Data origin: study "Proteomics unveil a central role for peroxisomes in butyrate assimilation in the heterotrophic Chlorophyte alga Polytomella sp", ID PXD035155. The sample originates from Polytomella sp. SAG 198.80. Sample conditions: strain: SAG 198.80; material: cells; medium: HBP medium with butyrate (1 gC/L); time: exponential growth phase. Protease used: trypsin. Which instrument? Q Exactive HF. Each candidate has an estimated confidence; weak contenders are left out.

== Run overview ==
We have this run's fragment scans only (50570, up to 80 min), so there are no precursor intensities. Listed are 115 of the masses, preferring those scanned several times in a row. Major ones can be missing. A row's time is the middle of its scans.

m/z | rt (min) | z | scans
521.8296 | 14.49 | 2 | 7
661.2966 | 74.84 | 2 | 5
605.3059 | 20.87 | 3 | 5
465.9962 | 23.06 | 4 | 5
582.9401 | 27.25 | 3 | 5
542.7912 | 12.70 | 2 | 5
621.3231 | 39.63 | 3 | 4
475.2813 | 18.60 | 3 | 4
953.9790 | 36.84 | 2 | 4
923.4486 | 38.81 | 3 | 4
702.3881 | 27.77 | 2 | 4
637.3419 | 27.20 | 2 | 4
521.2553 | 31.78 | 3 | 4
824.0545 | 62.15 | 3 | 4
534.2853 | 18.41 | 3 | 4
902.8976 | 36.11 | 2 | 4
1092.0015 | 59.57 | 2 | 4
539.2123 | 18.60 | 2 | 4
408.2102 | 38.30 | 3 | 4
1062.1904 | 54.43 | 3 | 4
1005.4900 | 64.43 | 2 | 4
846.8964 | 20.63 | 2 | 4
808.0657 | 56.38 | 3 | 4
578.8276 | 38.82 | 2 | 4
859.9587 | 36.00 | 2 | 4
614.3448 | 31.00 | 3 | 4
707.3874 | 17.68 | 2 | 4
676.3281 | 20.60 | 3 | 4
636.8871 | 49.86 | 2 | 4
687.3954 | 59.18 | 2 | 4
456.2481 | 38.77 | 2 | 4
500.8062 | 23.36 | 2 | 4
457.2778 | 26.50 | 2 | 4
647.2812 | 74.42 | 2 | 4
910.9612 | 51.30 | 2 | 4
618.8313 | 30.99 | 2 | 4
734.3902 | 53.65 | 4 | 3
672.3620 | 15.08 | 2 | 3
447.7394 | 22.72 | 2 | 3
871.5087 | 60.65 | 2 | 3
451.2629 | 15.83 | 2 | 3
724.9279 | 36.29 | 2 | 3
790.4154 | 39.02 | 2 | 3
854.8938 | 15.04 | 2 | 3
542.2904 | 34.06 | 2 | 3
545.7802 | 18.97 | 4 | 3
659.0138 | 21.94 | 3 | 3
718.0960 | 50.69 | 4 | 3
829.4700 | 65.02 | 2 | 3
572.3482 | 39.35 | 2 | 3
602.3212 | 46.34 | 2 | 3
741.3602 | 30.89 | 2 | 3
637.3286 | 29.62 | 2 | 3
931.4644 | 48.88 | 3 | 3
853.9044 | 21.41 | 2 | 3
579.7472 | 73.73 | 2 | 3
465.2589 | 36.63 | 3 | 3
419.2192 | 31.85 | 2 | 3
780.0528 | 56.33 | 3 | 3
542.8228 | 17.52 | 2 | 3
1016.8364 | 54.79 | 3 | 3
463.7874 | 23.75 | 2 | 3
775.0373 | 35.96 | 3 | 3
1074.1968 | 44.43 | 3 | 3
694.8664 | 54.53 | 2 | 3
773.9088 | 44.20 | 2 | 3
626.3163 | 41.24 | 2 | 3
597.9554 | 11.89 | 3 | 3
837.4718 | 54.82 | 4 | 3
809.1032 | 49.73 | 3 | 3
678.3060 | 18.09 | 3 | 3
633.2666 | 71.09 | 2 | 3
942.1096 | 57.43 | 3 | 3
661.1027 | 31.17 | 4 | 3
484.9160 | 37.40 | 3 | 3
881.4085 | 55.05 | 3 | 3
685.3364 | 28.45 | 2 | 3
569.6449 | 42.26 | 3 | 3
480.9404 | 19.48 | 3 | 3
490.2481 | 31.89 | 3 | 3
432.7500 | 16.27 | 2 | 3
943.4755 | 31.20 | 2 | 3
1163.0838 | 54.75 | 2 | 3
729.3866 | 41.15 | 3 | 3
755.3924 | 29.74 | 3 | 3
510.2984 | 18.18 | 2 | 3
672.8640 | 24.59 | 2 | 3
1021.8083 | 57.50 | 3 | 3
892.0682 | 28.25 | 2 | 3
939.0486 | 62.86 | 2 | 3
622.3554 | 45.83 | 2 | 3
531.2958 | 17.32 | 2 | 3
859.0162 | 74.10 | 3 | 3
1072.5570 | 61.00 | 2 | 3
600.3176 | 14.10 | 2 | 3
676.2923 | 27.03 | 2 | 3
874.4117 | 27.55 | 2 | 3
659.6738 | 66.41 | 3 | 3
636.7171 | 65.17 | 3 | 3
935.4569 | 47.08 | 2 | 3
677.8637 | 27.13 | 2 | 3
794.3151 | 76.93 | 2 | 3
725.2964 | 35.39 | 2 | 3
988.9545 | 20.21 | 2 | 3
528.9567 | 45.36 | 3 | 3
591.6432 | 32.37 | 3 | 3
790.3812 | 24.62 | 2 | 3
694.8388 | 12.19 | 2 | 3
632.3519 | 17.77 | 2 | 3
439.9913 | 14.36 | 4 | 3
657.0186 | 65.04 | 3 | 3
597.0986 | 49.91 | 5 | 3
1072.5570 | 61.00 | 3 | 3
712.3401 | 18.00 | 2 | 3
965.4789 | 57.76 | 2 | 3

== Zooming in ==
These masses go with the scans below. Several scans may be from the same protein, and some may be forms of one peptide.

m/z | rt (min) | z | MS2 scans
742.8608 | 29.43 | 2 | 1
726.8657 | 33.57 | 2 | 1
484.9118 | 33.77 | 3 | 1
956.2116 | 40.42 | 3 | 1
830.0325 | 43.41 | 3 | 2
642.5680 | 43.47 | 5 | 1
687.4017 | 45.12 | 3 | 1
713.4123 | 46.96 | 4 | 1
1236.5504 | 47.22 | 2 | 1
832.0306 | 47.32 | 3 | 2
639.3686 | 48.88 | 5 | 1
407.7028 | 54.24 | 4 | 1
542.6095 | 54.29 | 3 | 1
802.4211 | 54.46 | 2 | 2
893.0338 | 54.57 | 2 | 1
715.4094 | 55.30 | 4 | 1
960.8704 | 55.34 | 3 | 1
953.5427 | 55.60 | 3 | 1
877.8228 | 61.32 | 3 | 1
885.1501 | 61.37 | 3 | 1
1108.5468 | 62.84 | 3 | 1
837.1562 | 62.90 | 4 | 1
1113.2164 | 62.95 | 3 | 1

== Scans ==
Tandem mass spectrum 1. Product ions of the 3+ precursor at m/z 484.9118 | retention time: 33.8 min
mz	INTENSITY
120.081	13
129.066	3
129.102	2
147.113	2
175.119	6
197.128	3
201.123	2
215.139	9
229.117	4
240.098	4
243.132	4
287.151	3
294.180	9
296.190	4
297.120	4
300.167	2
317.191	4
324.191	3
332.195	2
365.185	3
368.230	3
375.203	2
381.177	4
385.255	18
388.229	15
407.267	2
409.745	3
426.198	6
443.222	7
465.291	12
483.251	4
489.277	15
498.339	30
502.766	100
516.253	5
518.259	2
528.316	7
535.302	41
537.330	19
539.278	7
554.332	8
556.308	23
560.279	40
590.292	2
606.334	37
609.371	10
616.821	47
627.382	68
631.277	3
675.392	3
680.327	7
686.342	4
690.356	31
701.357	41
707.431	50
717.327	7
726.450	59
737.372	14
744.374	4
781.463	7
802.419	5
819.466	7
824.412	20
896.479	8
Leading candidate: AGAGSATLSMAFAAAR
Match probability: 0.99
Lower-ranked matches: none
From: Malate dehydrogenase (PPAR00522_LOCUS4260, A0A6U0UL10, Polytomella parva)
Fragment assignments: 175.119 (y1 +R) | 317.191 (y3 +AA) | 388.229 (y4 +A) | 535.302 (y5 +F) | 606.334 (y6 +A) | 737.372 (y7 +M) | 824.412 (y8 +S) | 129.066 (b2 +AG) | 300.167 (y3-NH3) | 590.292 (y12-NH3++) | 120.081 (Imm-F)

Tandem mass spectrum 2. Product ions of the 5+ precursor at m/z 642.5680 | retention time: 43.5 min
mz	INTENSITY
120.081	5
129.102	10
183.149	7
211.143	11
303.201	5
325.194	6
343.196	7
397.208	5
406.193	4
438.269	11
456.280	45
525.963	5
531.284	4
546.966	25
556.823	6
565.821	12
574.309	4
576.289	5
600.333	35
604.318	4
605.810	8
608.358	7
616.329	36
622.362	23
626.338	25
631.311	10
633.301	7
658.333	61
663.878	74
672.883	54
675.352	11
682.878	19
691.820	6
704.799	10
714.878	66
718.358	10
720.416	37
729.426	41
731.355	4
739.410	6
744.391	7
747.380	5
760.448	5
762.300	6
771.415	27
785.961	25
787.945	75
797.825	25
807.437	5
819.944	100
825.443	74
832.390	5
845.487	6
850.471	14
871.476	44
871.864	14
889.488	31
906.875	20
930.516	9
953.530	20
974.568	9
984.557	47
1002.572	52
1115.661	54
Leading candidate: DVKIPVVGGHAGITILPLISQM(ox)KPQPAEVGK
Match probability: 0.99
Lower-ranked matches: none
From: Malate dehydrogenase (PPAR00522_LOCUS4260, A0A6U0UL10, Polytomella parva)
Fragment assignments: 303.201 (y3 +VGK) | 600.333 (y6 +PAE) | 825.443 (y8 +PQ) | 953.530 (y9 +K) | 658.333 (y12++ +SQM(ox)) | 714.878 (y13++ +I) | 771.415 (y14++ +L) | 819.944 (y15++ +P) | 546.966 (y15+++) | 343.196 (b3 +DVK) | 456.280 (b4 +I) | 1002.572 (b10) | 565.821 (b12++ +AG) | 622.362 (b13++ +I) | 672.883 (b14++ +T) | 729.426 (b15++ +I) | 785.961 (b16++ +L) | 129.102 (y1-H2O) | 807.437 (y8-H2O) | 605.810 (y11-H2O++) | 626.338 (y12-CH4SO++) | 682.878 (y13-CH4SO++) | 787.945 (y15-CH4SO++) | 438.269 (b4-H2O) | 984.557 (b10-H2O) | 663.878 (b14-H2O++) | 720.416 (b15-H2O++) | 974.568 (a10) | 183.149 (internal-IP-CO) | 211.143 (internal-IP) | 397.208 (internal-PAEV)

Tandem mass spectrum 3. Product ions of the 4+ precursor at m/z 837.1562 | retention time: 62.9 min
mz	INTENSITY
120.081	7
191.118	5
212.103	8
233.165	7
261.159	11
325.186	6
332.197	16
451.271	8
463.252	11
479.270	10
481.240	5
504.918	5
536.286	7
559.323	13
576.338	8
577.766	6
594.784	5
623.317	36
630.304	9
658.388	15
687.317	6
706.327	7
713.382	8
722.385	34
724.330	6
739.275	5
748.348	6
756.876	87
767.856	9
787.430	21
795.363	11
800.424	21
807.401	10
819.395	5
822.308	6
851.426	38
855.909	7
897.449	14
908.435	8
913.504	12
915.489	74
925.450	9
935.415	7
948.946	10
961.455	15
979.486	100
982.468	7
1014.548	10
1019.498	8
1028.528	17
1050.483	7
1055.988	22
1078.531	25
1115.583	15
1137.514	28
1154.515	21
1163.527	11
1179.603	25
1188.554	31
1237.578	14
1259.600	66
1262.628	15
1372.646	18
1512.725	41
Leading candidate: AFPNISELSLYDVFNTPGVAC(cam)DLSHISTGAK and a sodium ion in place of a proton (+21.982 Da), position not fixed by the fragments
Match probability: 0.40
Lower-ranked matches: none of these, 0.60
From: Malate dehydrogenase (PPAR00522_LOCUS4260, A0A6U0UL10, Polytomella parva), if the peptide is right
Fragment assignments: 463.252 (y5) | 576.338 (y6 +I) | 713.382 (y7 +H) | 800.424 (y8 +S) | 913.504 (y9 +L) | 1028.528 (y10 +D) | 1188.554 (y11 +C(cam)) | 594.784 (y11++) | 1259.600 (y12 +A) | 630.304 (y12++) | 1512.725 (y15 +PGV) | 756.876 (y15++) | 504.918 (y15+++) | 807.401 (y16++ +T) | 1055.988 (y20++) | 1137.514 (y21++ +Y) | 1237.578 (y23++ +SL) | 819.395 (y30++++) | 1372.646 (b12) | 748.348 (y15-NH3++) | 855.909 (y17-NH3++) | 191.118 (a2) | 325.186 (internal-PNI) | 120.081 (Imm-F)

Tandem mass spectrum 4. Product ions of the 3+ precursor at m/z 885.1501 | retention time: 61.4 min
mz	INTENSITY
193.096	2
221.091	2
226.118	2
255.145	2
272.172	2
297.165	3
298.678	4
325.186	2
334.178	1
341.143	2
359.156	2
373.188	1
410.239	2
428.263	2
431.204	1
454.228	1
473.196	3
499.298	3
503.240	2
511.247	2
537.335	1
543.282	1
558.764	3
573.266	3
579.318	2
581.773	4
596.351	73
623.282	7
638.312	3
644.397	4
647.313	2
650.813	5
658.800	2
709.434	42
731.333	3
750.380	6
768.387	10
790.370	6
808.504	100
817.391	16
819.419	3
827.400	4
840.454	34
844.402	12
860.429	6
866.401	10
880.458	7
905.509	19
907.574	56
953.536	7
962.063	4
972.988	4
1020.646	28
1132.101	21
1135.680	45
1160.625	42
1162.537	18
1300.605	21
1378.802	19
Leading candidate: unassigned

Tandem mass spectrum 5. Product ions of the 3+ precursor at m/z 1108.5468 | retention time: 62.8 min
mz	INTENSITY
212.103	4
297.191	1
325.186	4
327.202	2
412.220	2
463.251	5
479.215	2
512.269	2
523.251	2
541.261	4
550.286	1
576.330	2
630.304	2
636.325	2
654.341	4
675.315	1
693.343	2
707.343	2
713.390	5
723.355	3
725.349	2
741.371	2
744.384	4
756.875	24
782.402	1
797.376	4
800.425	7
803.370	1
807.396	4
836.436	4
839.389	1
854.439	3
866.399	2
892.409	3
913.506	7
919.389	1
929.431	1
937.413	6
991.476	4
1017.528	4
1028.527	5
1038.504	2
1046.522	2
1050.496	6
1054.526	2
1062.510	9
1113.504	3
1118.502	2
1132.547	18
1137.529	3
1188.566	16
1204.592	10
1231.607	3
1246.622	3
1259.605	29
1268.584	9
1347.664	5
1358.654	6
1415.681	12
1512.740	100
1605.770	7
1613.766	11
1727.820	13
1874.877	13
Leading candidate: AFPNISELSLYDVFNTPGVAC(cam)DLSHISTGAK
Match probability: 0.99
Lower-ranked matches: none
From: Malate dehydrogenase (PPAR00522_LOCUS4260, A0A6U0UL10, Polytomella parva)
Fragment assignments: 463.251 (y5) | 576.330 (y6 +I) | 713.390 (y7 +H) | 800.425 (y8 +S) | 913.506 (y9 +L) | 1028.527 (y10 +D) | 1188.566 (y11 +C(cam)) | 1259.605 (y12 +A) | 630.304 (y12++) | 1358.654 (y13 +V) | 1415.681 (y14 +G) | 1512.740 (y15 +P) | 756.875 (y15++) | 1613.766 (y16 +T) | 807.396 (y16++) | 1727.820 (y17 +N) | 1874.877 (y18 +F) | 1347.664 (y25++) | 782.402 (y8-H2O) | 929.431 (y18-NH3++) | 741.371 (b7-H2O) | 854.439 (b8-H2O) | 212.103 (internal-PN) | 325.186 (internal-PNI) | 412.220 (internal-PNIS) | 479.215 (internal-SLYD) | 541.261 (internal-PNISE) | 654.341 (internal-PNISEL)

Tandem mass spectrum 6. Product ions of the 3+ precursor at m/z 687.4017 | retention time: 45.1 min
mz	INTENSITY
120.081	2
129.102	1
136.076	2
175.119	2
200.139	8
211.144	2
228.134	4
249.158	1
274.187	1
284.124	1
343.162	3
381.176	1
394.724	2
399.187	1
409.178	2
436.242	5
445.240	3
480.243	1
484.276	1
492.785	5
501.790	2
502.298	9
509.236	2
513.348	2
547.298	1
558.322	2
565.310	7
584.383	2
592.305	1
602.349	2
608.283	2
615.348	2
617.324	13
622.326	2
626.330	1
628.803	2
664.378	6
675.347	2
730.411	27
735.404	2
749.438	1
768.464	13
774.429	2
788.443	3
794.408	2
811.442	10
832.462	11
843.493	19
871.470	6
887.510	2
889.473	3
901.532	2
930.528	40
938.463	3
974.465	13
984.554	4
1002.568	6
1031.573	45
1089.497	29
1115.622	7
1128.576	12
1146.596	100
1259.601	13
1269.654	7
Leading candidate: IPVVGGHAGITILPLISQM(ox)K
Match probability: 0.90
Lower-ranked matches: none
From: Malate dehydrogenase (PPAR00522_LOCUS4260, A0A6U0UL10, Polytomella parva)
Fragment assignments: 509.236 (y4) | 622.326 (y5 +I) | 735.404 (y6 +L) | 832.462 (y7 +P) | 211.144 (b2 +IP) | 788.443 (b9) | 394.724 (b9++) | 901.532 (b10 +I) | 1002.568 (b11 +T) | 501.790 (b11++) | 558.322 (b12++ +I) | 129.102 (y1-H2O) | 445.240 (y4-CH4SO) | 768.464 (y7-CH4SO) | 984.554 (b11-H2O) | 492.785 (b11-H2O++)

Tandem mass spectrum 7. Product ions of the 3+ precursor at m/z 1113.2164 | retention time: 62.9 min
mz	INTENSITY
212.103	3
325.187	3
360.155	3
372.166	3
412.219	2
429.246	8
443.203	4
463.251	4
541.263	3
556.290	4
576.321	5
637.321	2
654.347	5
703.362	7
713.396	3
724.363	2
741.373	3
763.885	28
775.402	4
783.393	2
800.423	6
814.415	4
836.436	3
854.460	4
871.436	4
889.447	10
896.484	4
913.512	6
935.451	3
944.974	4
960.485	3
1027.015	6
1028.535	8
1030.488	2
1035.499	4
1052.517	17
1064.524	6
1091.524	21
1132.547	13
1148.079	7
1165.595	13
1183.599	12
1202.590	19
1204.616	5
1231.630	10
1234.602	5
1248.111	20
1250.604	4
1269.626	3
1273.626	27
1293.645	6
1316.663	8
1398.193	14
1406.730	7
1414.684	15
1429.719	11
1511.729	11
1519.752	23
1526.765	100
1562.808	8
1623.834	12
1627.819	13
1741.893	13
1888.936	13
Leading candidate: AFPNISELSLYDVFNTPGVAC(pam)DLSHISTGAK
Match probability: 0.40
Lower-ranked matches: none of these, 0.60
From: Malate dehydrogenase (PPAR00522_LOCUS4260, A0A6U0UL10, Polytomella parva), if the peptide is right
Fragment assignments: 463.251 (y5) | 713.396 (y7 +HI) | 800.423 (y8 +S) | 913.512 (y9 +L) | 1028.535 (y10 +D) | 1202.590 (y11 +C(pam)) | 1273.626 (y12 +A) | 637.321 (y12++) | 1429.719 (y14 +GV) | 1526.765 (y15 +P) | 763.885 (y15++) | 1627.819 (y16 +T) | 814.415 (y16++) | 871.436 (y17++ +N) | 1888.936 (y18 +F) | 944.974 (y18++) | 1398.193 (y26++) | 1511.729 (y28++ +NI) | 783.393 (y8-NH3) | 896.484 (y9-NH3) | 212.103 (internal-PN) | 325.187 (internal-PNI) | 412.219 (internal-PNIS) | 541.263 (internal-PNISE) | 654.347 (internal-PNISEL)

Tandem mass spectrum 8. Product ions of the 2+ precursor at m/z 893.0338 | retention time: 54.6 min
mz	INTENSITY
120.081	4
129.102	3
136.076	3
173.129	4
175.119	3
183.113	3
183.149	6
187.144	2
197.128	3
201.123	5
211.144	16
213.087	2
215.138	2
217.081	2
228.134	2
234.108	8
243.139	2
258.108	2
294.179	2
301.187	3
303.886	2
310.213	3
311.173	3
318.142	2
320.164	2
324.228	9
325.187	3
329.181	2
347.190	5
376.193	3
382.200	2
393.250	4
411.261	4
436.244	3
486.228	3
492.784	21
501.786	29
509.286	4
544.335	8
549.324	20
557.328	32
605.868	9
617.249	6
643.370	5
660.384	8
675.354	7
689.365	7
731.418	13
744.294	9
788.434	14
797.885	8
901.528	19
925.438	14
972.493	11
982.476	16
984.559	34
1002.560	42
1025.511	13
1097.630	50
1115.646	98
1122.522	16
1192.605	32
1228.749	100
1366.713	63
Against scan 6, this peptide measures about 275.13 Da lighter. The peaks in common include that scan's b2, b9, b10, b11 and b11++. Shifted by that mass: scan 6's y4 to 234.108 (y2 here), y5 to 347.190 (y3 here), y7 to 557.328 (y5 here).
Leading candidate: IPVVGGHAGITILPLISQ
Match probability: 0.99
Lower-ranked matches: none
From: Malate dehydrogenase (PPAR00522_LOCUS4260, A0A6U0UL10, Polytomella parva)
Fragment assignments: 234.108 (y2 +SQ) | 347.190 (y3 +I) | 557.328 (y5 +PL) | 211.144 (b2 +IP) | 310.213 (b3 +V) | 660.384 (b7) | 731.418 (b8 +A) | 788.434 (b9 +G) | 901.528 (b10 +I) | 1002.560 (b11 +T) | 501.786 (b11++) | 1115.646 (b12 +I) | 1228.749 (b13 +L) | 217.081 (y2-NH3) | 329.181 (y3-H2O) | 984.559 (b11-H2O) | 492.784 (b11-H2O++) | 1097.630 (b12-H2O) | 549.324 (b12-H2O++) | 605.868 (b13-H2O++) | 183.149 (a2) | 173.129 (internal-IS-CO) | 183.113 (internal-IS-H2O) | 187.144 (internal-IT-CO) | 197.128 (internal-PV) | 201.123 (internal-IS) | 215.138 (internal-IT) | 324.228 (internal-ILP) | 411.261 (internal-PLIS)

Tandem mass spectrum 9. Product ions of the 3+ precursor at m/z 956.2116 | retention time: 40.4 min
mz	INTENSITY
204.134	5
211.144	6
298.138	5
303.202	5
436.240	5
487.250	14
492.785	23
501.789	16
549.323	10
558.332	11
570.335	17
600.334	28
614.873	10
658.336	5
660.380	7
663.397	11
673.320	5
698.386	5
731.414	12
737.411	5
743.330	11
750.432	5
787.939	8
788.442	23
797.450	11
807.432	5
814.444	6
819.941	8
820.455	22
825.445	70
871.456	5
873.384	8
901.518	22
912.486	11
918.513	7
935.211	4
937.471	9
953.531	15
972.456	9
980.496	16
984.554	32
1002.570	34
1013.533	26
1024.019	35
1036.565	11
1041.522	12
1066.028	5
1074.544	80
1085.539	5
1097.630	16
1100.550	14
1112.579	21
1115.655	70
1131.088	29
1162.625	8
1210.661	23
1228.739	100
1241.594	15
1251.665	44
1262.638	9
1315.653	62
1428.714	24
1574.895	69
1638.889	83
Compared with scan 2, this peptide measures about 342.19 Da lighter. Shared peaks include scan 2's y3, y6, y8, y9, y12++ and y15++. Shifted by that mass, divided by the ion's charge: scan 2's b10 to 660.380 (b7 here), b14++ to 501.789 (b11++ here), b15++ to 558.332 (b12++ here), b16++ to 614.873 (b13++ here).
Leading candidate: IPVVGGHAGITILPLISQM(ox)KPQPAEVGK
Match probability: 0.99
Lower-ranked matches: none
From: Malate dehydrogenase (PPAR00522_LOCUS4260, A0A6U0UL10, Polytomella parva)
Fragment assignments: 204.134 (y2 +GK) | 303.202 (y3 +V) | 600.334 (y6 +PAE) | 825.445 (y8 +PQ) | 953.531 (y9 +K) | 1315.653 (y12 +SQM(ox)) | 658.336 (y12++) | 1638.889 (y15 +PLI) | 819.941 (y15++) | 918.513 (y27+++) | 211.144 (b2 +IP) | 660.380 (b7) | 731.414 (b8 +A) | 788.442 (b9 +G) | 901.518 (b10 +I) | 1002.570 (b11 +T) | 501.789 (b11++) | 1115.655 (b12 +I) | 558.332 (b12++) | 1228.739 (b13 +L) | 614.873 (b13++) | 663.397 (b14++ +P) | 807.432 (y8-H2O) | 1251.665 (y12-CH4SO) | 1574.895 (y15-CH4SO) | 984.554 (b11-H2O) | 492.785 (b11-H2O++) | 549.323 (b12-H2O++) | 298.138 (internal-PAE)

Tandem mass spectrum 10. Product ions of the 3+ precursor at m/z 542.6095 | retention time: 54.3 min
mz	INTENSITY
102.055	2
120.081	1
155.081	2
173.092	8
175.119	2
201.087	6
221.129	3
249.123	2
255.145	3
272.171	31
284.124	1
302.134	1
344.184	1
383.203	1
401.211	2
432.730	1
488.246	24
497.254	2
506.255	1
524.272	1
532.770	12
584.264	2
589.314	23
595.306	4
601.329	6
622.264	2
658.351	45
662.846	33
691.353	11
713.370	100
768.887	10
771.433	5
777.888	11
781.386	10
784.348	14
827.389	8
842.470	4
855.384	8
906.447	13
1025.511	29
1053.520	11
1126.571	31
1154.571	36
Leading candidate: AETFLAEALGLSEPR + a sodium ion in place of a proton (+21.982 Da) (site open)
Match probability: 0.90
Lower-ranked matches: none
From: Malate dehydrogenase (PPAR00522_LOCUS4260, A0A6U0UL10, Polytomella parva)
Fragment assignments: 175.119 (y1 +R) | 272.171 (y2 +P) | 401.211 (y3 +E) | 488.246 (y4 +S) | 601.329 (y5 +L) | 658.351 (y6 +G) | 771.433 (y7 +L) | 842.470 (y8 +A) | 497.254 (y9++ +E(na)) | 532.770 (y10++ +A) | 589.314 (y11++ +L) | 662.846 (y12++ +F) | 713.370 (y13++ +T) | 777.888 (y14++ +E) | 201.087 (b2 +AE) | 302.134 (b3 +T) | 784.348 (b7) | 855.384 (b8 +A) | 255.145 (y2-NH3) | 383.203 (y3-H2O) | 768.887 (y14-H2O++) | 284.124 (b3-H2O) | 173.092 (a2) | 827.389 (a8) | 221.129 (internal-TF-CO) | 249.123 (internal-TF) | 102.055 (Imm-E) | 120.081 (Imm-F)

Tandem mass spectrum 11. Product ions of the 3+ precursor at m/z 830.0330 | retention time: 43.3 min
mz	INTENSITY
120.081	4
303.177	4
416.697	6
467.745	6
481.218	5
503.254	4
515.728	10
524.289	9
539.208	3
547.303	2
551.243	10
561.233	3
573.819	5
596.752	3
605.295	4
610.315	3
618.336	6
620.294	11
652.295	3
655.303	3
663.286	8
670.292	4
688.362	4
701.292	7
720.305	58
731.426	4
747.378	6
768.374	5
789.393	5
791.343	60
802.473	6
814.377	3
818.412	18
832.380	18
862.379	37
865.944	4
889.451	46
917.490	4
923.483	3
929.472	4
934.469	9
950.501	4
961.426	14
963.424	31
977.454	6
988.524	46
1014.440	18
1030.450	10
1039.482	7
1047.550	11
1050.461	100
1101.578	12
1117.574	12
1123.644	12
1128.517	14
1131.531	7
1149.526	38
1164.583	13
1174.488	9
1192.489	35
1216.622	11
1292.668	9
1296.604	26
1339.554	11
Leading candidate: AM(ox)GGATDVIEC(cam)AFVSTAAGC(cam)AEGAR
Match probability: 0.99
Lower-ranked matches: none
From: Malate dehydrogenase (PPAR00522_LOCUS4260, A0A6U0UL10, Polytomella parva)
Fragment assignments: 303.177 (y3 +GAR) | 503.254 (y5 +AE) | 663.286 (y6 +C(cam)) | 720.305 (y7 +G) | 791.343 (y8 +A) | 862.379 (y9 +A) | 963.424 (y10 +T) | 1050.461 (y11 +S) | 1149.526 (y12 +V) | 1296.604 (y13 +F) | 832.380 (b9) | 961.426 (b10 +E) | 1192.489 (b12 +C(cam)A) | 1339.554 (b13 +F) | 655.303 (b8-CH4SO) | 701.292 (b8-H2O) | 814.377 (b9-H2O) | 1174.488 (b12-H2O) | 120.081 (Imm-F)

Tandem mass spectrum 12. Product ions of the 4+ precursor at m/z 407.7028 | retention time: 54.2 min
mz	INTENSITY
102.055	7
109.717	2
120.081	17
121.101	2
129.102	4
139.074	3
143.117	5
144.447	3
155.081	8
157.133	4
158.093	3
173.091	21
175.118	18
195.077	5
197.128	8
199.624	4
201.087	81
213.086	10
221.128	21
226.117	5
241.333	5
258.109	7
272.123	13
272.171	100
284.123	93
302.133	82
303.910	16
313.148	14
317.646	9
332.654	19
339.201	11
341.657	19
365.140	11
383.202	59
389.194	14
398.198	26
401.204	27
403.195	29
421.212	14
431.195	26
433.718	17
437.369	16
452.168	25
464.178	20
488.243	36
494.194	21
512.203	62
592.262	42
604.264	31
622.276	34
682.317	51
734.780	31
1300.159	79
Relative to scan 10, this peptide measures about 1.98 Da heavier. Recurring here: scan 10's b2, b3, y1 and y2.
Leading candidate: AETFLAEALGLSEPR + an aluminium ion in place of three protons (+23.958 Da) (site open)
Match probability: 0.90
Lower-ranked matches: none
From: Malate dehydrogenase (PPAR00522_LOCUS4260, A0A6U0UL10, Polytomella parva)
Fragment assignments: 175.118 (y1 +R) | 272.171 (y2 +P) | 512.203 (y4 +SE(al)) | 313.148 (y5++ +L) | 341.657 (y6++ +G) | 398.198 (y7++ +L) | 433.718 (y8++ +A) | 201.087 (b2 +AE) | 302.133 (b3 +T) | 158.093 (y1-NH3) | 494.194 (y4-H2O) | 332.654 (y6-H2O++) | 389.194 (y7-H2O++) | 284.123 (b3-H2O) | 431.195 (b4-H2O) | 173.091 (a2) | 403.195 (precursor-H2O++++) | 272.123 (internal-AEA) | 102.055 (Imm-E) | 120.081 (Imm-F)

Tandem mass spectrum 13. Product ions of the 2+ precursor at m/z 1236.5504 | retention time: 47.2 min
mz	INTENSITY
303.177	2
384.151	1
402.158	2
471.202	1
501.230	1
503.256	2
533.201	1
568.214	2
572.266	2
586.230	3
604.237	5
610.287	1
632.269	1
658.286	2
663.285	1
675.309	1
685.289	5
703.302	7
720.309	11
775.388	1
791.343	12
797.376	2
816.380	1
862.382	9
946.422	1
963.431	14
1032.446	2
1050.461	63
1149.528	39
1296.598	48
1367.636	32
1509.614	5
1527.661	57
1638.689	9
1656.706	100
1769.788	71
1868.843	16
Relative to scan 11, the neutral mass is about 15.99 Da lighter. Shared peaks include scan 11's y6, y7, y8, y9, y10, y11, y12 and y13.
Leading candidate: AMGGATDVIEC(cam)AFVSTAAGC(cam)AEGAR
Match probability: 0.99
Lower-ranked matches: none
From: Malate dehydrogenase (PPAR00522_LOCUS4260, A0A6U0UL10, Polytomella parva)
Fragment assignments: 303.177 (y3 +GAR) | 503.256 (y5 +AE) | 663.285 (y6 +C(cam)) | 720.309 (y7 +G) | 791.343 (y8 +A) | 862.382 (y9 +A) | 963.431 (y10 +T) | 1050.461 (y11 +S) | 1149.528 (y12 +V) | 1296.598 (y13 +F) | 1367.636 (y14 +A) | 1527.661 (y15 +C(cam)) | 1656.706 (y16 +E) | 1769.788 (y17 +I) | 1868.843 (y18 +V) | 604.237 (b7) | 703.302 (b8 +V) | 1032.446 (y11-H2O) | 675.309 (y14-H2O++) | 1638.689 (y16-H2O) | 471.202 (b6-H2O) | 586.230 (b7-H2O) | 685.289 (b8-H2O)

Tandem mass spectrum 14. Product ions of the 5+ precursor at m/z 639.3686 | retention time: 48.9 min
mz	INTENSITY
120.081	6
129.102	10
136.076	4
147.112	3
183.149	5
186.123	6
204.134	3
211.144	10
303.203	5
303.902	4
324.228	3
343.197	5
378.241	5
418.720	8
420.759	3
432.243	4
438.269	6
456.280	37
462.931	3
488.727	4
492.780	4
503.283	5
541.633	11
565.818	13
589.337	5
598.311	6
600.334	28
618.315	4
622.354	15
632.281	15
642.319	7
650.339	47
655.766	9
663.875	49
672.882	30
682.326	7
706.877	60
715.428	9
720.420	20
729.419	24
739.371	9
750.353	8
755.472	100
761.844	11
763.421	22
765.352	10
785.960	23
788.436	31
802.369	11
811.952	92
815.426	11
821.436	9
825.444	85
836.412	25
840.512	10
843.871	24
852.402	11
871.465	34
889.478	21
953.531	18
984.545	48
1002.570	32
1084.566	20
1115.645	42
Compared with scan 2, this peptide measures about 16.00 Da lighter. The peaks in common include that scan's b13++, b14++, b15++, b16++, y3, y6, y8 and y9. Moved by the same mass, divided by the ion's charge: that scan's y12++ to 650.339, y13++ to 706.877, y14++ to 763.421, y15++ to 811.952, y15+++ to 541.633.
Leading candidate: DVKIPVVGGHAGITILPLISQMKPQPAEVGK
Match probability: 0.99
Lower-ranked matches: none
From: Malate dehydrogenase (PPAR00522_LOCUS4260, A0A6U0UL10, Polytomella parva)
Fragment assignments: 147.112 (y1 +K) | 204.134 (y2 +G) | 303.203 (y3 +V) | 432.243 (y4 +E) | 503.283 (y5 +A) | 600.334 (y6 +P) | 825.444 (y8 +PQ) | 953.531 (y9 +K) | 1084.566 (y10 +M) | 650.339 (y12++ +SQ) | 706.877 (y13++ +I) | 763.421 (y14++ +L) | 811.952 (y15++ +P) | 541.633 (y15+++) | 343.197 (b3 +DVK) | 456.280 (b4 +I) | 1002.570 (b10) | 565.818 (b12++ +AG) | 622.354 (b13++ +I) | 672.882 (b14++ +T) | 729.419 (b15++ +I) | 785.960 (b16++ +L) | 129.102 (y1-H2O) | 186.123 (y2-H2O) | 598.311 (y11-NH3++) | 438.269 (b4-H2O) | 984.545 (b10-H2O) | 492.780 (b10-H2O++) | 663.875 (b14-H2O++) | 720.420 (b15-H2O++) | 183.149 (internal-IP-CO) | 211.144 (internal-IP) | 324.228 (internal-ILP)

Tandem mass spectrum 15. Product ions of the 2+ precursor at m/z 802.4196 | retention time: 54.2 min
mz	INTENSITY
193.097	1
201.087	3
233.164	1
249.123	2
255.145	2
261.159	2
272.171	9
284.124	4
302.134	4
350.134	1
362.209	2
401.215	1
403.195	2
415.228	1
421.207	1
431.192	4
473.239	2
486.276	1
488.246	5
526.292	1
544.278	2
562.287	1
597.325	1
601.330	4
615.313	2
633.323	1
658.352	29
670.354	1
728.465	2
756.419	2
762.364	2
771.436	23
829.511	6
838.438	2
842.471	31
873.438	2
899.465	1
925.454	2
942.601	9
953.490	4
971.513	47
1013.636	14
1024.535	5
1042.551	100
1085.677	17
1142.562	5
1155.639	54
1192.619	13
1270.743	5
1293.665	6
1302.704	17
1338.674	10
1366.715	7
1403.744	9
Relative to scan 10, the neutral mass is about 21.98 Da lighter. Recurring here: scan 10's b3, y2, y3, y4, y5, y6, y7 and y8. Moved by the same mass: that scan's b7 to 762.364.
Leading candidate: AETFLAEALGLSEPR
Match probability: 0.99
Lower-ranked matches: none
From: Malate dehydrogenase (PPAR00522_LOCUS4260, A0A6U0UL10, Polytomella parva)
Fragment assignments: 272.171 (y2 +PR) | 401.215 (y3 +E) | 488.246 (y4 +S) | 601.330 (y5 +L) | 658.352 (y6 +G) | 771.436 (y7 +L) | 842.471 (y8 +A) | 971.513 (y9 +E) | 1042.551 (y10 +A) | 1155.639 (y11 +L) | 1302.704 (y12 +F) | 1403.744 (y13 +T) | 201.087 (b2 +AE) | 302.134 (b3 +T) | 562.287 (b5 +FL) | 633.323 (b6 +A) | 762.364 (b7 +E) | 255.145 (y2-NH3) | 1024.535 (y10-H2O) | 284.124 (b3-H2O) | 431.192 (b4-H2O) | 544.278 (b5-H2O) | 615.313 (b6-H2O) | 233.164 (internal-FL-CO) | 249.123 (internal-TF) | 261.159 (internal-FL) | 362.209 (internal-TFL)

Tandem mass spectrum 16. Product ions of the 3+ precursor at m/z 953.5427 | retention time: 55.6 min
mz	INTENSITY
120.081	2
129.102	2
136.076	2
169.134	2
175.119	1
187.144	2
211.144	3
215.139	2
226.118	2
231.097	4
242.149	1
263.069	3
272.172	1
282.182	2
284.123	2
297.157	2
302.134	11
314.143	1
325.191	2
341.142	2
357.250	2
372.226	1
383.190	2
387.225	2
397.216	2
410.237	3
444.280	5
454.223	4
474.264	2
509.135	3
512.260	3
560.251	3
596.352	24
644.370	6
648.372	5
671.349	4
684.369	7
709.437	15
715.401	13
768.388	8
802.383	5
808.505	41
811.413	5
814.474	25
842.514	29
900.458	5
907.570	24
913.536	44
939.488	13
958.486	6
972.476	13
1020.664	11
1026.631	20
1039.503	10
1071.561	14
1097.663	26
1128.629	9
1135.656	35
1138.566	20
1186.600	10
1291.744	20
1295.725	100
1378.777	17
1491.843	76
Leading candidate: VKGYLGPDQLPQALSGVDLVVIPAGVPR
Match probability: 0.90
Lower-ranked matches: none
From: Malate dehydrogenase (PPAR00522_LOCUS4260, A0A6U0UL10, Polytomella parva)
Fragment assignments: 175.119 (y1 +R) | 272.172 (y2 +P) | 596.352 (y6) | 709.437 (y7 +I) | 808.505 (y8 +V) | 907.570 (y9 +V) | 1020.664 (y10 +L) | 684.369 (b13++) | 211.144 (b2-NH3) | 226.118 (internal-PAG) | 282.182 (internal-IPA) | 297.157 (internal-PQA) | 383.190 (internal-LGPD) | 136.076 (Imm-Y)

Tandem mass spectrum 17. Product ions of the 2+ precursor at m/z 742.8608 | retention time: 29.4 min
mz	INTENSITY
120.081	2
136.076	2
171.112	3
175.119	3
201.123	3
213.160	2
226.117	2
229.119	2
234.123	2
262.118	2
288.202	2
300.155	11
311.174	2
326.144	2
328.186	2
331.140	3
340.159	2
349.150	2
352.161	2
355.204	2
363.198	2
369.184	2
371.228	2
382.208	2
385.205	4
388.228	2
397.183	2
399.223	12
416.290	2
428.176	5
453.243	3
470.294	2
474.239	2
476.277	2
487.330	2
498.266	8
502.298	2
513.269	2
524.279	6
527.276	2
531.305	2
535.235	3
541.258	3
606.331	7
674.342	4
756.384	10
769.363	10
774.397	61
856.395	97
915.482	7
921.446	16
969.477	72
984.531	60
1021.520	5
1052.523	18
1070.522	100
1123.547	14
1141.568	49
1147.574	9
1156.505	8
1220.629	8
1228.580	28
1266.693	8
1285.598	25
Against scan 1, this peptide measures about 31.99 Da heavier. The peaks in common include that scan's y1, y4 and y6. Moved by the same mass: scan 1's y7 to 769.363, y8 to 856.395.
Leading candidate: AGAGSATLSM(diox)AFAAAR
Match probability: 0.90
Lower-ranked matches: none
From: Malate dehydrogenase (PPAR00522_LOCUS4260, A0A6U0UL10, Polytomella parva)
Fragment assignments: 175.119 (y1 +R) | 388.228 (y4 +AAA) | 606.331 (y6 +AF) | 769.363 (y7 +M(diox)) | 856.395 (y8 +S) | 969.477 (y9 +L) | 1070.522 (y10 +T) | 1141.568 (y11 +A) | 1228.580 (y12 +S) | 1285.598 (y13 +G) | 1052.523 (y10-H2O) | 1123.547 (y11-H2O) | 326.144 (b5-H2O) | 397.183 (b6-H2O) | 201.123 (internal-LS) | 120.081 (Imm-F)

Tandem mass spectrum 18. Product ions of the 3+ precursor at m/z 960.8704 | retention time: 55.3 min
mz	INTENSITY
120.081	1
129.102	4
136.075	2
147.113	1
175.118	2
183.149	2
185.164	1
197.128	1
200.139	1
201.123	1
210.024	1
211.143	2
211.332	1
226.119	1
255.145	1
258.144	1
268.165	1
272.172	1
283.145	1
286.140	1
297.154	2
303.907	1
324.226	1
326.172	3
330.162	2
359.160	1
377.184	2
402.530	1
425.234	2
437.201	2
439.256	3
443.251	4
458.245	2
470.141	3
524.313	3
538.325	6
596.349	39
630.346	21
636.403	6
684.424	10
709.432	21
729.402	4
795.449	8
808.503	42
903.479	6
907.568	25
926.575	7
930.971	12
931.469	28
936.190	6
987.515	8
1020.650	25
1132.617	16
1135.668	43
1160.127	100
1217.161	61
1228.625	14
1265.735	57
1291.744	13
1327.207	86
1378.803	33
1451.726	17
Leading candidate: VKGYLGPDQLPQALSGVDLVVIPAGVPR + a sodium ion in place of a proton (+21.982 Da) (site open)
Match probability: 0.40
Lower-ranked matches: none of these, 0.60
From: Malate dehydrogenase (PPAR00522_LOCUS4260, A0A6U0UL10, Polytomella parva), if the peptide is right
Fragment assignments: 175.118 (y1 +R) | 272.172 (y2 +P) | 596.349 (y6) | 709.432 (y7 +I) | 808.503 (y8 +V) | 907.568 (y9 +V) | 1020.650 (y10 +L) | 1135.668 (y11 +D) | 1378.803 (y14 +SGV) | 1217.161 (y24++) | 1327.207 (y26++ +GY) | 930.971 (b18++) | 987.515 (b19++ +L) | 255.145 (y2-NH3) | 211.143 (b2-NH3) | 268.165 (b3-NH3) | 197.128 (internal-VP) | 201.123 (internal-LS) | 226.119 (internal-PQ) | 258.144 (internal-LSG) | 297.154 (internal-PQA) | 136.075 (Imm-Y)

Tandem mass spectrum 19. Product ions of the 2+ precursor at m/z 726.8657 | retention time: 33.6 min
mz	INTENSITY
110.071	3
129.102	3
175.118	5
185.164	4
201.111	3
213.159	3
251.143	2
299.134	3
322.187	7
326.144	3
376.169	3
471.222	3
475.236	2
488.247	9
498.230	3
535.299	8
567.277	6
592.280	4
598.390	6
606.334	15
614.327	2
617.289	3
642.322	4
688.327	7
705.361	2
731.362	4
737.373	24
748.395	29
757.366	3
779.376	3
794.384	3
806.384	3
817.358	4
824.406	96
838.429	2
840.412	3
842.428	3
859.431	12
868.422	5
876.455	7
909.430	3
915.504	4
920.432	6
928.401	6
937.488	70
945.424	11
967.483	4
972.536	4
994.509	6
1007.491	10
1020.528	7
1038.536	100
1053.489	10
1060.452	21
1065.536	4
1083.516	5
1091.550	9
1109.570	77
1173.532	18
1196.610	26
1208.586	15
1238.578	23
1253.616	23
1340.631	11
Same neutral mass as scan 1, in a different charge state and at about the same time. Shared peaks include that scan's y1, y5, y6, y7 and y8.
Leading candidate: AGAGSATLSMAFAAAR
Match probability: 0.99
Lower-ranked matches: none
From: Malate dehydrogenase (PPAR00522_LOCUS4260, A0A6U0UL10, Polytomella parva)
Fragment assignments: 175.118 (y1 +R) | 535.299 (y5) | 606.334 (y6 +A) | 737.373 (y7 +M) | 824.406 (y8 +S) | 937.488 (y9 +L) | 1038.536 (y10 +T) | 1109.570 (y11 +A) | 1196.610 (y12 +S) | 1253.616 (y13 +G) | 1020.528 (y10-H2O) | 326.144 (b5-H2O) | 498.230 (b7-H2O)

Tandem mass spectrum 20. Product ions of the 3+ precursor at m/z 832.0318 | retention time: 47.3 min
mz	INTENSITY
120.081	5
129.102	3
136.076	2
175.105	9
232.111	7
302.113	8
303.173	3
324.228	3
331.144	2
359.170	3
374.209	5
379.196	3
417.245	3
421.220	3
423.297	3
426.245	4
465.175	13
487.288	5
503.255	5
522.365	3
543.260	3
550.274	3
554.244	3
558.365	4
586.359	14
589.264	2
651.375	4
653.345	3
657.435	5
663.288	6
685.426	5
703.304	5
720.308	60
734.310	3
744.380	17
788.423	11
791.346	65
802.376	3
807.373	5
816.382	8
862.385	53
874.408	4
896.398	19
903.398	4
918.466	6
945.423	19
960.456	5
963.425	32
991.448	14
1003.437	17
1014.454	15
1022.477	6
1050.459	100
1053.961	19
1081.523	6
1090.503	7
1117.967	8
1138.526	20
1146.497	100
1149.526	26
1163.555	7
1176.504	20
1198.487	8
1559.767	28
Compared with scan 13, this peptide measures about 21.99 Da heavier. Recurring here: scan 13's y5, y6, y7, y8, y9, y10, y11 and y12.
Leading candidate: AMGGATDVIEC(cam)AFVSTAAGC(cam)AEGAR + a sodium ion in place of a proton (+21.982 Da) (site open)
Match probability: 0.90
Lower-ranked matches: none
From: Malate dehydrogenase (PPAR00522_LOCUS4260, A0A6U0UL10, Polytomella parva)
Fragment assignments: 303.173 (y3 +GAR) | 503.255 (y5 +AE) | 663.288 (y6 +C(cam)) | 720.308 (y7 +G) | 791.346 (y8 +A) | 862.385 (y9 +A) | 963.425 (y10 +T) | 1050.459 (y11 +S) | 1149.526 (y12 +V) | 896.398 (y17++) | 1003.437 (y19++ +DV) | 1053.961 (y20++ +T) | 1146.497 (y23++ +GGA) | 703.304 (b8) | 816.382 (b9 +I) | 1198.487 (b12 +E(na)C(cam)A) | 945.423 (y10-H2O) | 232.111 (a3) | 120.081 (Imm-F)

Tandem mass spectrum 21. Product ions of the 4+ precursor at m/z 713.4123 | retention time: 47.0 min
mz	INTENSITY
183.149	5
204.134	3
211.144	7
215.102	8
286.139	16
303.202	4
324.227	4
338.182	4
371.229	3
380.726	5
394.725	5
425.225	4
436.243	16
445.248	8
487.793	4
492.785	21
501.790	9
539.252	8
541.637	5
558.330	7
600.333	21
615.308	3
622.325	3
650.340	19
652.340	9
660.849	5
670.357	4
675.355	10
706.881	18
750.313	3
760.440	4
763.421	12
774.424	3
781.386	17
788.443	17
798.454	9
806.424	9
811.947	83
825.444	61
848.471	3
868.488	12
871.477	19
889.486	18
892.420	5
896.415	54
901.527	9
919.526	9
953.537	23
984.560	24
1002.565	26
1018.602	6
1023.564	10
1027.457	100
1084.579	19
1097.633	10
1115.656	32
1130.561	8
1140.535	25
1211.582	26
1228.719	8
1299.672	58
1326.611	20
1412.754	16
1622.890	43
Compared with scan 9, the neutral mass is about 15.99 Da lighter. Recurring here: that scan's b11++, b12, b12++, y2, y3, y6, y8 and y9. Shifted by that mass, divided by the ion's charge: scan 9's y12 to 1299.672, y12++ to 650.340, y15 to 1622.890, y15++ to 811.947.
Leading candidate: IPVVGGHAGITILPLISQMKPQPAEVGK
Match probability: 0.99
Lower-ranked matches: none
From: Malate dehydrogenase (PPAR00522_LOCUS4260, A0A6U0UL10, Polytomella parva)
Fragment assignments: 204.134 (y2 +GK) | 303.202 (y3 +V) | 600.333 (y6 +PAE) | 825.444 (y8 +PQ) | 953.537 (y9 +K) | 1084.579 (y10 +M) | 1299.672 (y12 +SQ) | 650.340 (y12++) | 1412.754 (y13 +I) | 706.881 (y13++) | 763.421 (y14++ +L) | 1622.890 (y15 +P) | 811.947 (y15++) | 541.637 (y15+++) | 868.488 (y16++ +L) | 211.144 (b2 +IP) | 788.443 (b9) | 394.725 (b9++) | 901.527 (b10 +I) | 1002.565 (b11 +T) | 501.790 (b11++) | 1115.656 (b12 +I) | 558.330 (b12++) | 984.560 (b11-H2O) | 492.785 (b11-H2O++) | 1097.633 (b12-H2O) | 183.149 (a2) | 760.440 (a9) | 324.227 (internal-ILP) | 670.357 (internal-PLISQM)
Probable co-eluting peptide: VDALMDEINFMK (2+, m/z 713.34): 215.102 (b2) | 286.139 (b3) | 781.386 (y6) | 896.415 (y7) | 1027.457 (y8) | 1140.535 (y9) | 1211.582 (y10) | 1326.611 (y11)

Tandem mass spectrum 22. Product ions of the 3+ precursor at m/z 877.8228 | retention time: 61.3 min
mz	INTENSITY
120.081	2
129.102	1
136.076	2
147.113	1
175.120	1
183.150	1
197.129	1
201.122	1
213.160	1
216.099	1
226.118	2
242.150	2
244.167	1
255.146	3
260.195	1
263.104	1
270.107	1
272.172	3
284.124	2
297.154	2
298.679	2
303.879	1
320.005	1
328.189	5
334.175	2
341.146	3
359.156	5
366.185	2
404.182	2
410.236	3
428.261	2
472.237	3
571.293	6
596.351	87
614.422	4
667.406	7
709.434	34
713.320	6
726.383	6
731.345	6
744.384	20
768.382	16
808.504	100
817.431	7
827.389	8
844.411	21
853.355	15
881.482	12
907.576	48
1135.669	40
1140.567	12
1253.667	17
Relative to scan 16, the neutral mass is about 227.16 Da lighter. Shared peaks include that scan's y1, y2, y6, y7, y8 and y9.
Leading candidate: GYLGPDQLPQALSGVDLVVIPAGVPR
Match probability: 0.99
Lower-ranked matches: none
From: Malate dehydrogenase (PPAR00522_LOCUS4260, A0A6U0UL10, Polytomella parva)
Fragment assignments: 175.120 (y1 +R) | 272.172 (y2 +P) | 428.261 (y4 +GV) | 596.351 (y6 +PA) | 298.679 (y6++) | 709.434 (y7 +I) | 808.504 (y8 +V) | 907.576 (y9 +V) | 1135.669 (y11 +DL) | 334.175 (b3 +GYL) | 731.345 (b7) | 844.411 (b8 +L) | 1140.567 (b11 +PQA) | 1253.667 (b12 +L) | 255.146 (y2-NH3) | 713.320 (b7-H2O) | 827.389 (b8-NH3) | 197.129 (internal-VP) | 201.122 (internal-LS) | 213.160 (internal-LV) | 226.118 (internal-PQ) | 242.150 (internal-QL) | 270.107 (internal-GPD) | 297.154 (internal-PQA) | 328.189 (internal-VDL) | 341.146 (internal-PDQ) | 359.156 (internal-SGVD) | 410.236 (internal-LPQA) | 136.076 (Imm-Y)

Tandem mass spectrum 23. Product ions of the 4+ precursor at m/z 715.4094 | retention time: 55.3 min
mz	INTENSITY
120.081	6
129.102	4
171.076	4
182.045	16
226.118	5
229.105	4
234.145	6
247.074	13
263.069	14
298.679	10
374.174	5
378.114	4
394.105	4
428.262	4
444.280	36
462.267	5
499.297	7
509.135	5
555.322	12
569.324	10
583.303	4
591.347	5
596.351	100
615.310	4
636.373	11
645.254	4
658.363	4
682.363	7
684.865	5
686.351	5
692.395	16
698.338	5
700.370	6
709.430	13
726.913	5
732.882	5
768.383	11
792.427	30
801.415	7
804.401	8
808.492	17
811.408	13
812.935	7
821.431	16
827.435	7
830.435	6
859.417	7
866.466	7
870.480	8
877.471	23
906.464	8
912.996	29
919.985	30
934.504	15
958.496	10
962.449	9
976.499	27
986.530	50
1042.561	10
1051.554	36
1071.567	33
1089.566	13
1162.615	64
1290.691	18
Same neutral mass as scan 16, at another charge and at about the same time. Shared peaks include scan 16's y6, y7 and y8.
Leading candidate: VKGYLGPDQLPQALSGVDLVVIPAGVPR
Match probability: 0.90
Lower-ranked matches: none
From: Malate dehydrogenase (PPAR00522_LOCUS4260, A0A6U0UL10, Polytomella parva)
Fragment assignments: 428.262 (y4) | 499.297 (y5 +A) | 596.351 (y6 +P) | 298.679 (y6++) | 709.430 (y7 +I) | 808.492 (y8 +V) | 830.435 (b8) | 958.496 (b9 +Q) | 1071.567 (b10 +L) | 812.935 (b16++) | 919.985 (b18++ +VD) | 226.118 (internal-PAG) | 462.267 (internal-KGYL)
Probable co-eluting peptide: DMMDM(ox)LEFAGLHGVKPMIETFPLSK (4+, m/z 714.10): 234.145 (y2) | 247.074 (b2) | 378.114 (b3) | 444.280 (y4) | 591.347 (y5) | 692.395 (y6) | 1162.615 (y10)

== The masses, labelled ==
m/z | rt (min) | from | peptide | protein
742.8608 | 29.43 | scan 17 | AGAGSATLSM(diox)AFAAAR | Malate dehydrogenase (A0A6U0UL10)
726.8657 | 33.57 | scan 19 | AGAGSATLSMAFAAAR | Malate dehydrogenase (A0A6U0UL10)
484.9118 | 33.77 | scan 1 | AGAGSATLSMAFAAAR | Malate dehydrogenase (A0A6U0UL10)
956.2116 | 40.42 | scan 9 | IPVVGGHAGITILPLISQM(ox)KPQPAEVGK | Malate dehydrogenase (A0A6U0UL10)
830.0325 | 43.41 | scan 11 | AM(ox)GGATDVIEC(cam)AFVSTAAGC(cam)AEGAR | Malate dehydrogenase (A0A6U0UL10)
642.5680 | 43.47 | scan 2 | DVKIPVVGGHAGITILPLISQM(ox)KPQPAEVGK | Malate dehydrogenase (A0A6U0UL10)
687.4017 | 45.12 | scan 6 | IPVVGGHAGITILPLISQM(ox)K | Malate dehydrogenase (A0A6U0UL10)
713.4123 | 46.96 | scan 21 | IPVVGGHAGITILPLISQMKPQPAEVGK | Malate dehydrogenase (A0A6U0UL10)
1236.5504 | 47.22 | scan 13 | AMGGATDVIEC(cam)AFVSTAAGC(cam)AEGAR | Malate dehydrogenase (A0A6U0UL10)
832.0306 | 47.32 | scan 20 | AMGGATDVIEC(cam)AFVSTAAGC(cam)AEGAR plus a sodium ion in place of a proton (+21.982 Da), site not determined | Malate dehydrogenase (A0A6U0UL10)
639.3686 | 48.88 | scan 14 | DVKIPVVGGHAGITILPLISQMKPQPAEVGK | Malate dehydrogenase (A0A6U0UL10)
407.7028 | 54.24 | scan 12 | AETFLAEALGLSEPR with an aluminium ion in place of three protons (+23.958 Da) (unlocalised) | Malate dehydrogenase (A0A6U0UL10)
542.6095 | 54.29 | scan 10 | AETFLAEALGLSEPR, carrying a sodium ion in place of a proton (+21.982 Da) at an undetermined site | Malate dehydrogenase (A0A6U0UL10)
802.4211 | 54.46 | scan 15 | AETFLAEALGLSEPR | Malate dehydrogenase (A0A6U0UL10)
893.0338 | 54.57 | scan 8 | IPVVGGHAGITILPLISQ | Malate dehydrogenase (A0A6U0UL10)
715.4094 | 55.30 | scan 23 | VKGYLGPDQLPQALSGVDLVVIPAGVPR | Malate dehydrogenase (A0A6U0UL10)
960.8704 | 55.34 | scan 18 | VKGYLGPDQLPQALSGVDLVVIPAGVPR with a sodium ion in place of a proton (+21.982 Da); the site is not settled (only a guess) | Malate dehydrogenase (A0A6U0UL10), if the peptide is right
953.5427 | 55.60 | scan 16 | VKGYLGPDQLPQALSGVDLVVIPAGVPR | Malate dehydrogenase (A0A6U0UL10)
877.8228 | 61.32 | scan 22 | GYLGPDQLPQALSGVDLVVIPAGVPR | Malate dehydrogenase (A0A6U0UL10)
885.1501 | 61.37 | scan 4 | not assigned | -
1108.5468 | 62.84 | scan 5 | AFPNISELSLYDVFNTPGVAC(cam)DLSHISTGAK | Malate dehydrogenase (A0A6U0UL10)
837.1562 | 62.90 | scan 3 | AFPNISELSLYDVFNTPGVAC(cam)DLSHISTGAK and a sodium ion in place of a proton (+21.982 Da), position not fixed by the fragments (only a guess) | Malate dehydrogenase (A0A6U0UL10), if the peptide is right
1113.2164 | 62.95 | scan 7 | AFPNISELSLYDVFNTPGVAC(pam)DLSHISTGAK (only a guess) | Malate dehydrogenase (A0A6U0UL10), if the peptide is right

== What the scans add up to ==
- Scans 1, 2, 5, 6, 8, 9, 10, 11, 12, 13, 14, 15, 16, 17, 19, 20, 21, 22 and 23: 10 peptides of Malate dehydrogenase (PPAR00522_LOCUS4260, A0A6U0UL10, Polytomella parva). These scans cover residues 40-98, 171-216, 242-257 and 265-289 of its 364 residues. Scans 3, 7 and 18 may belong here too.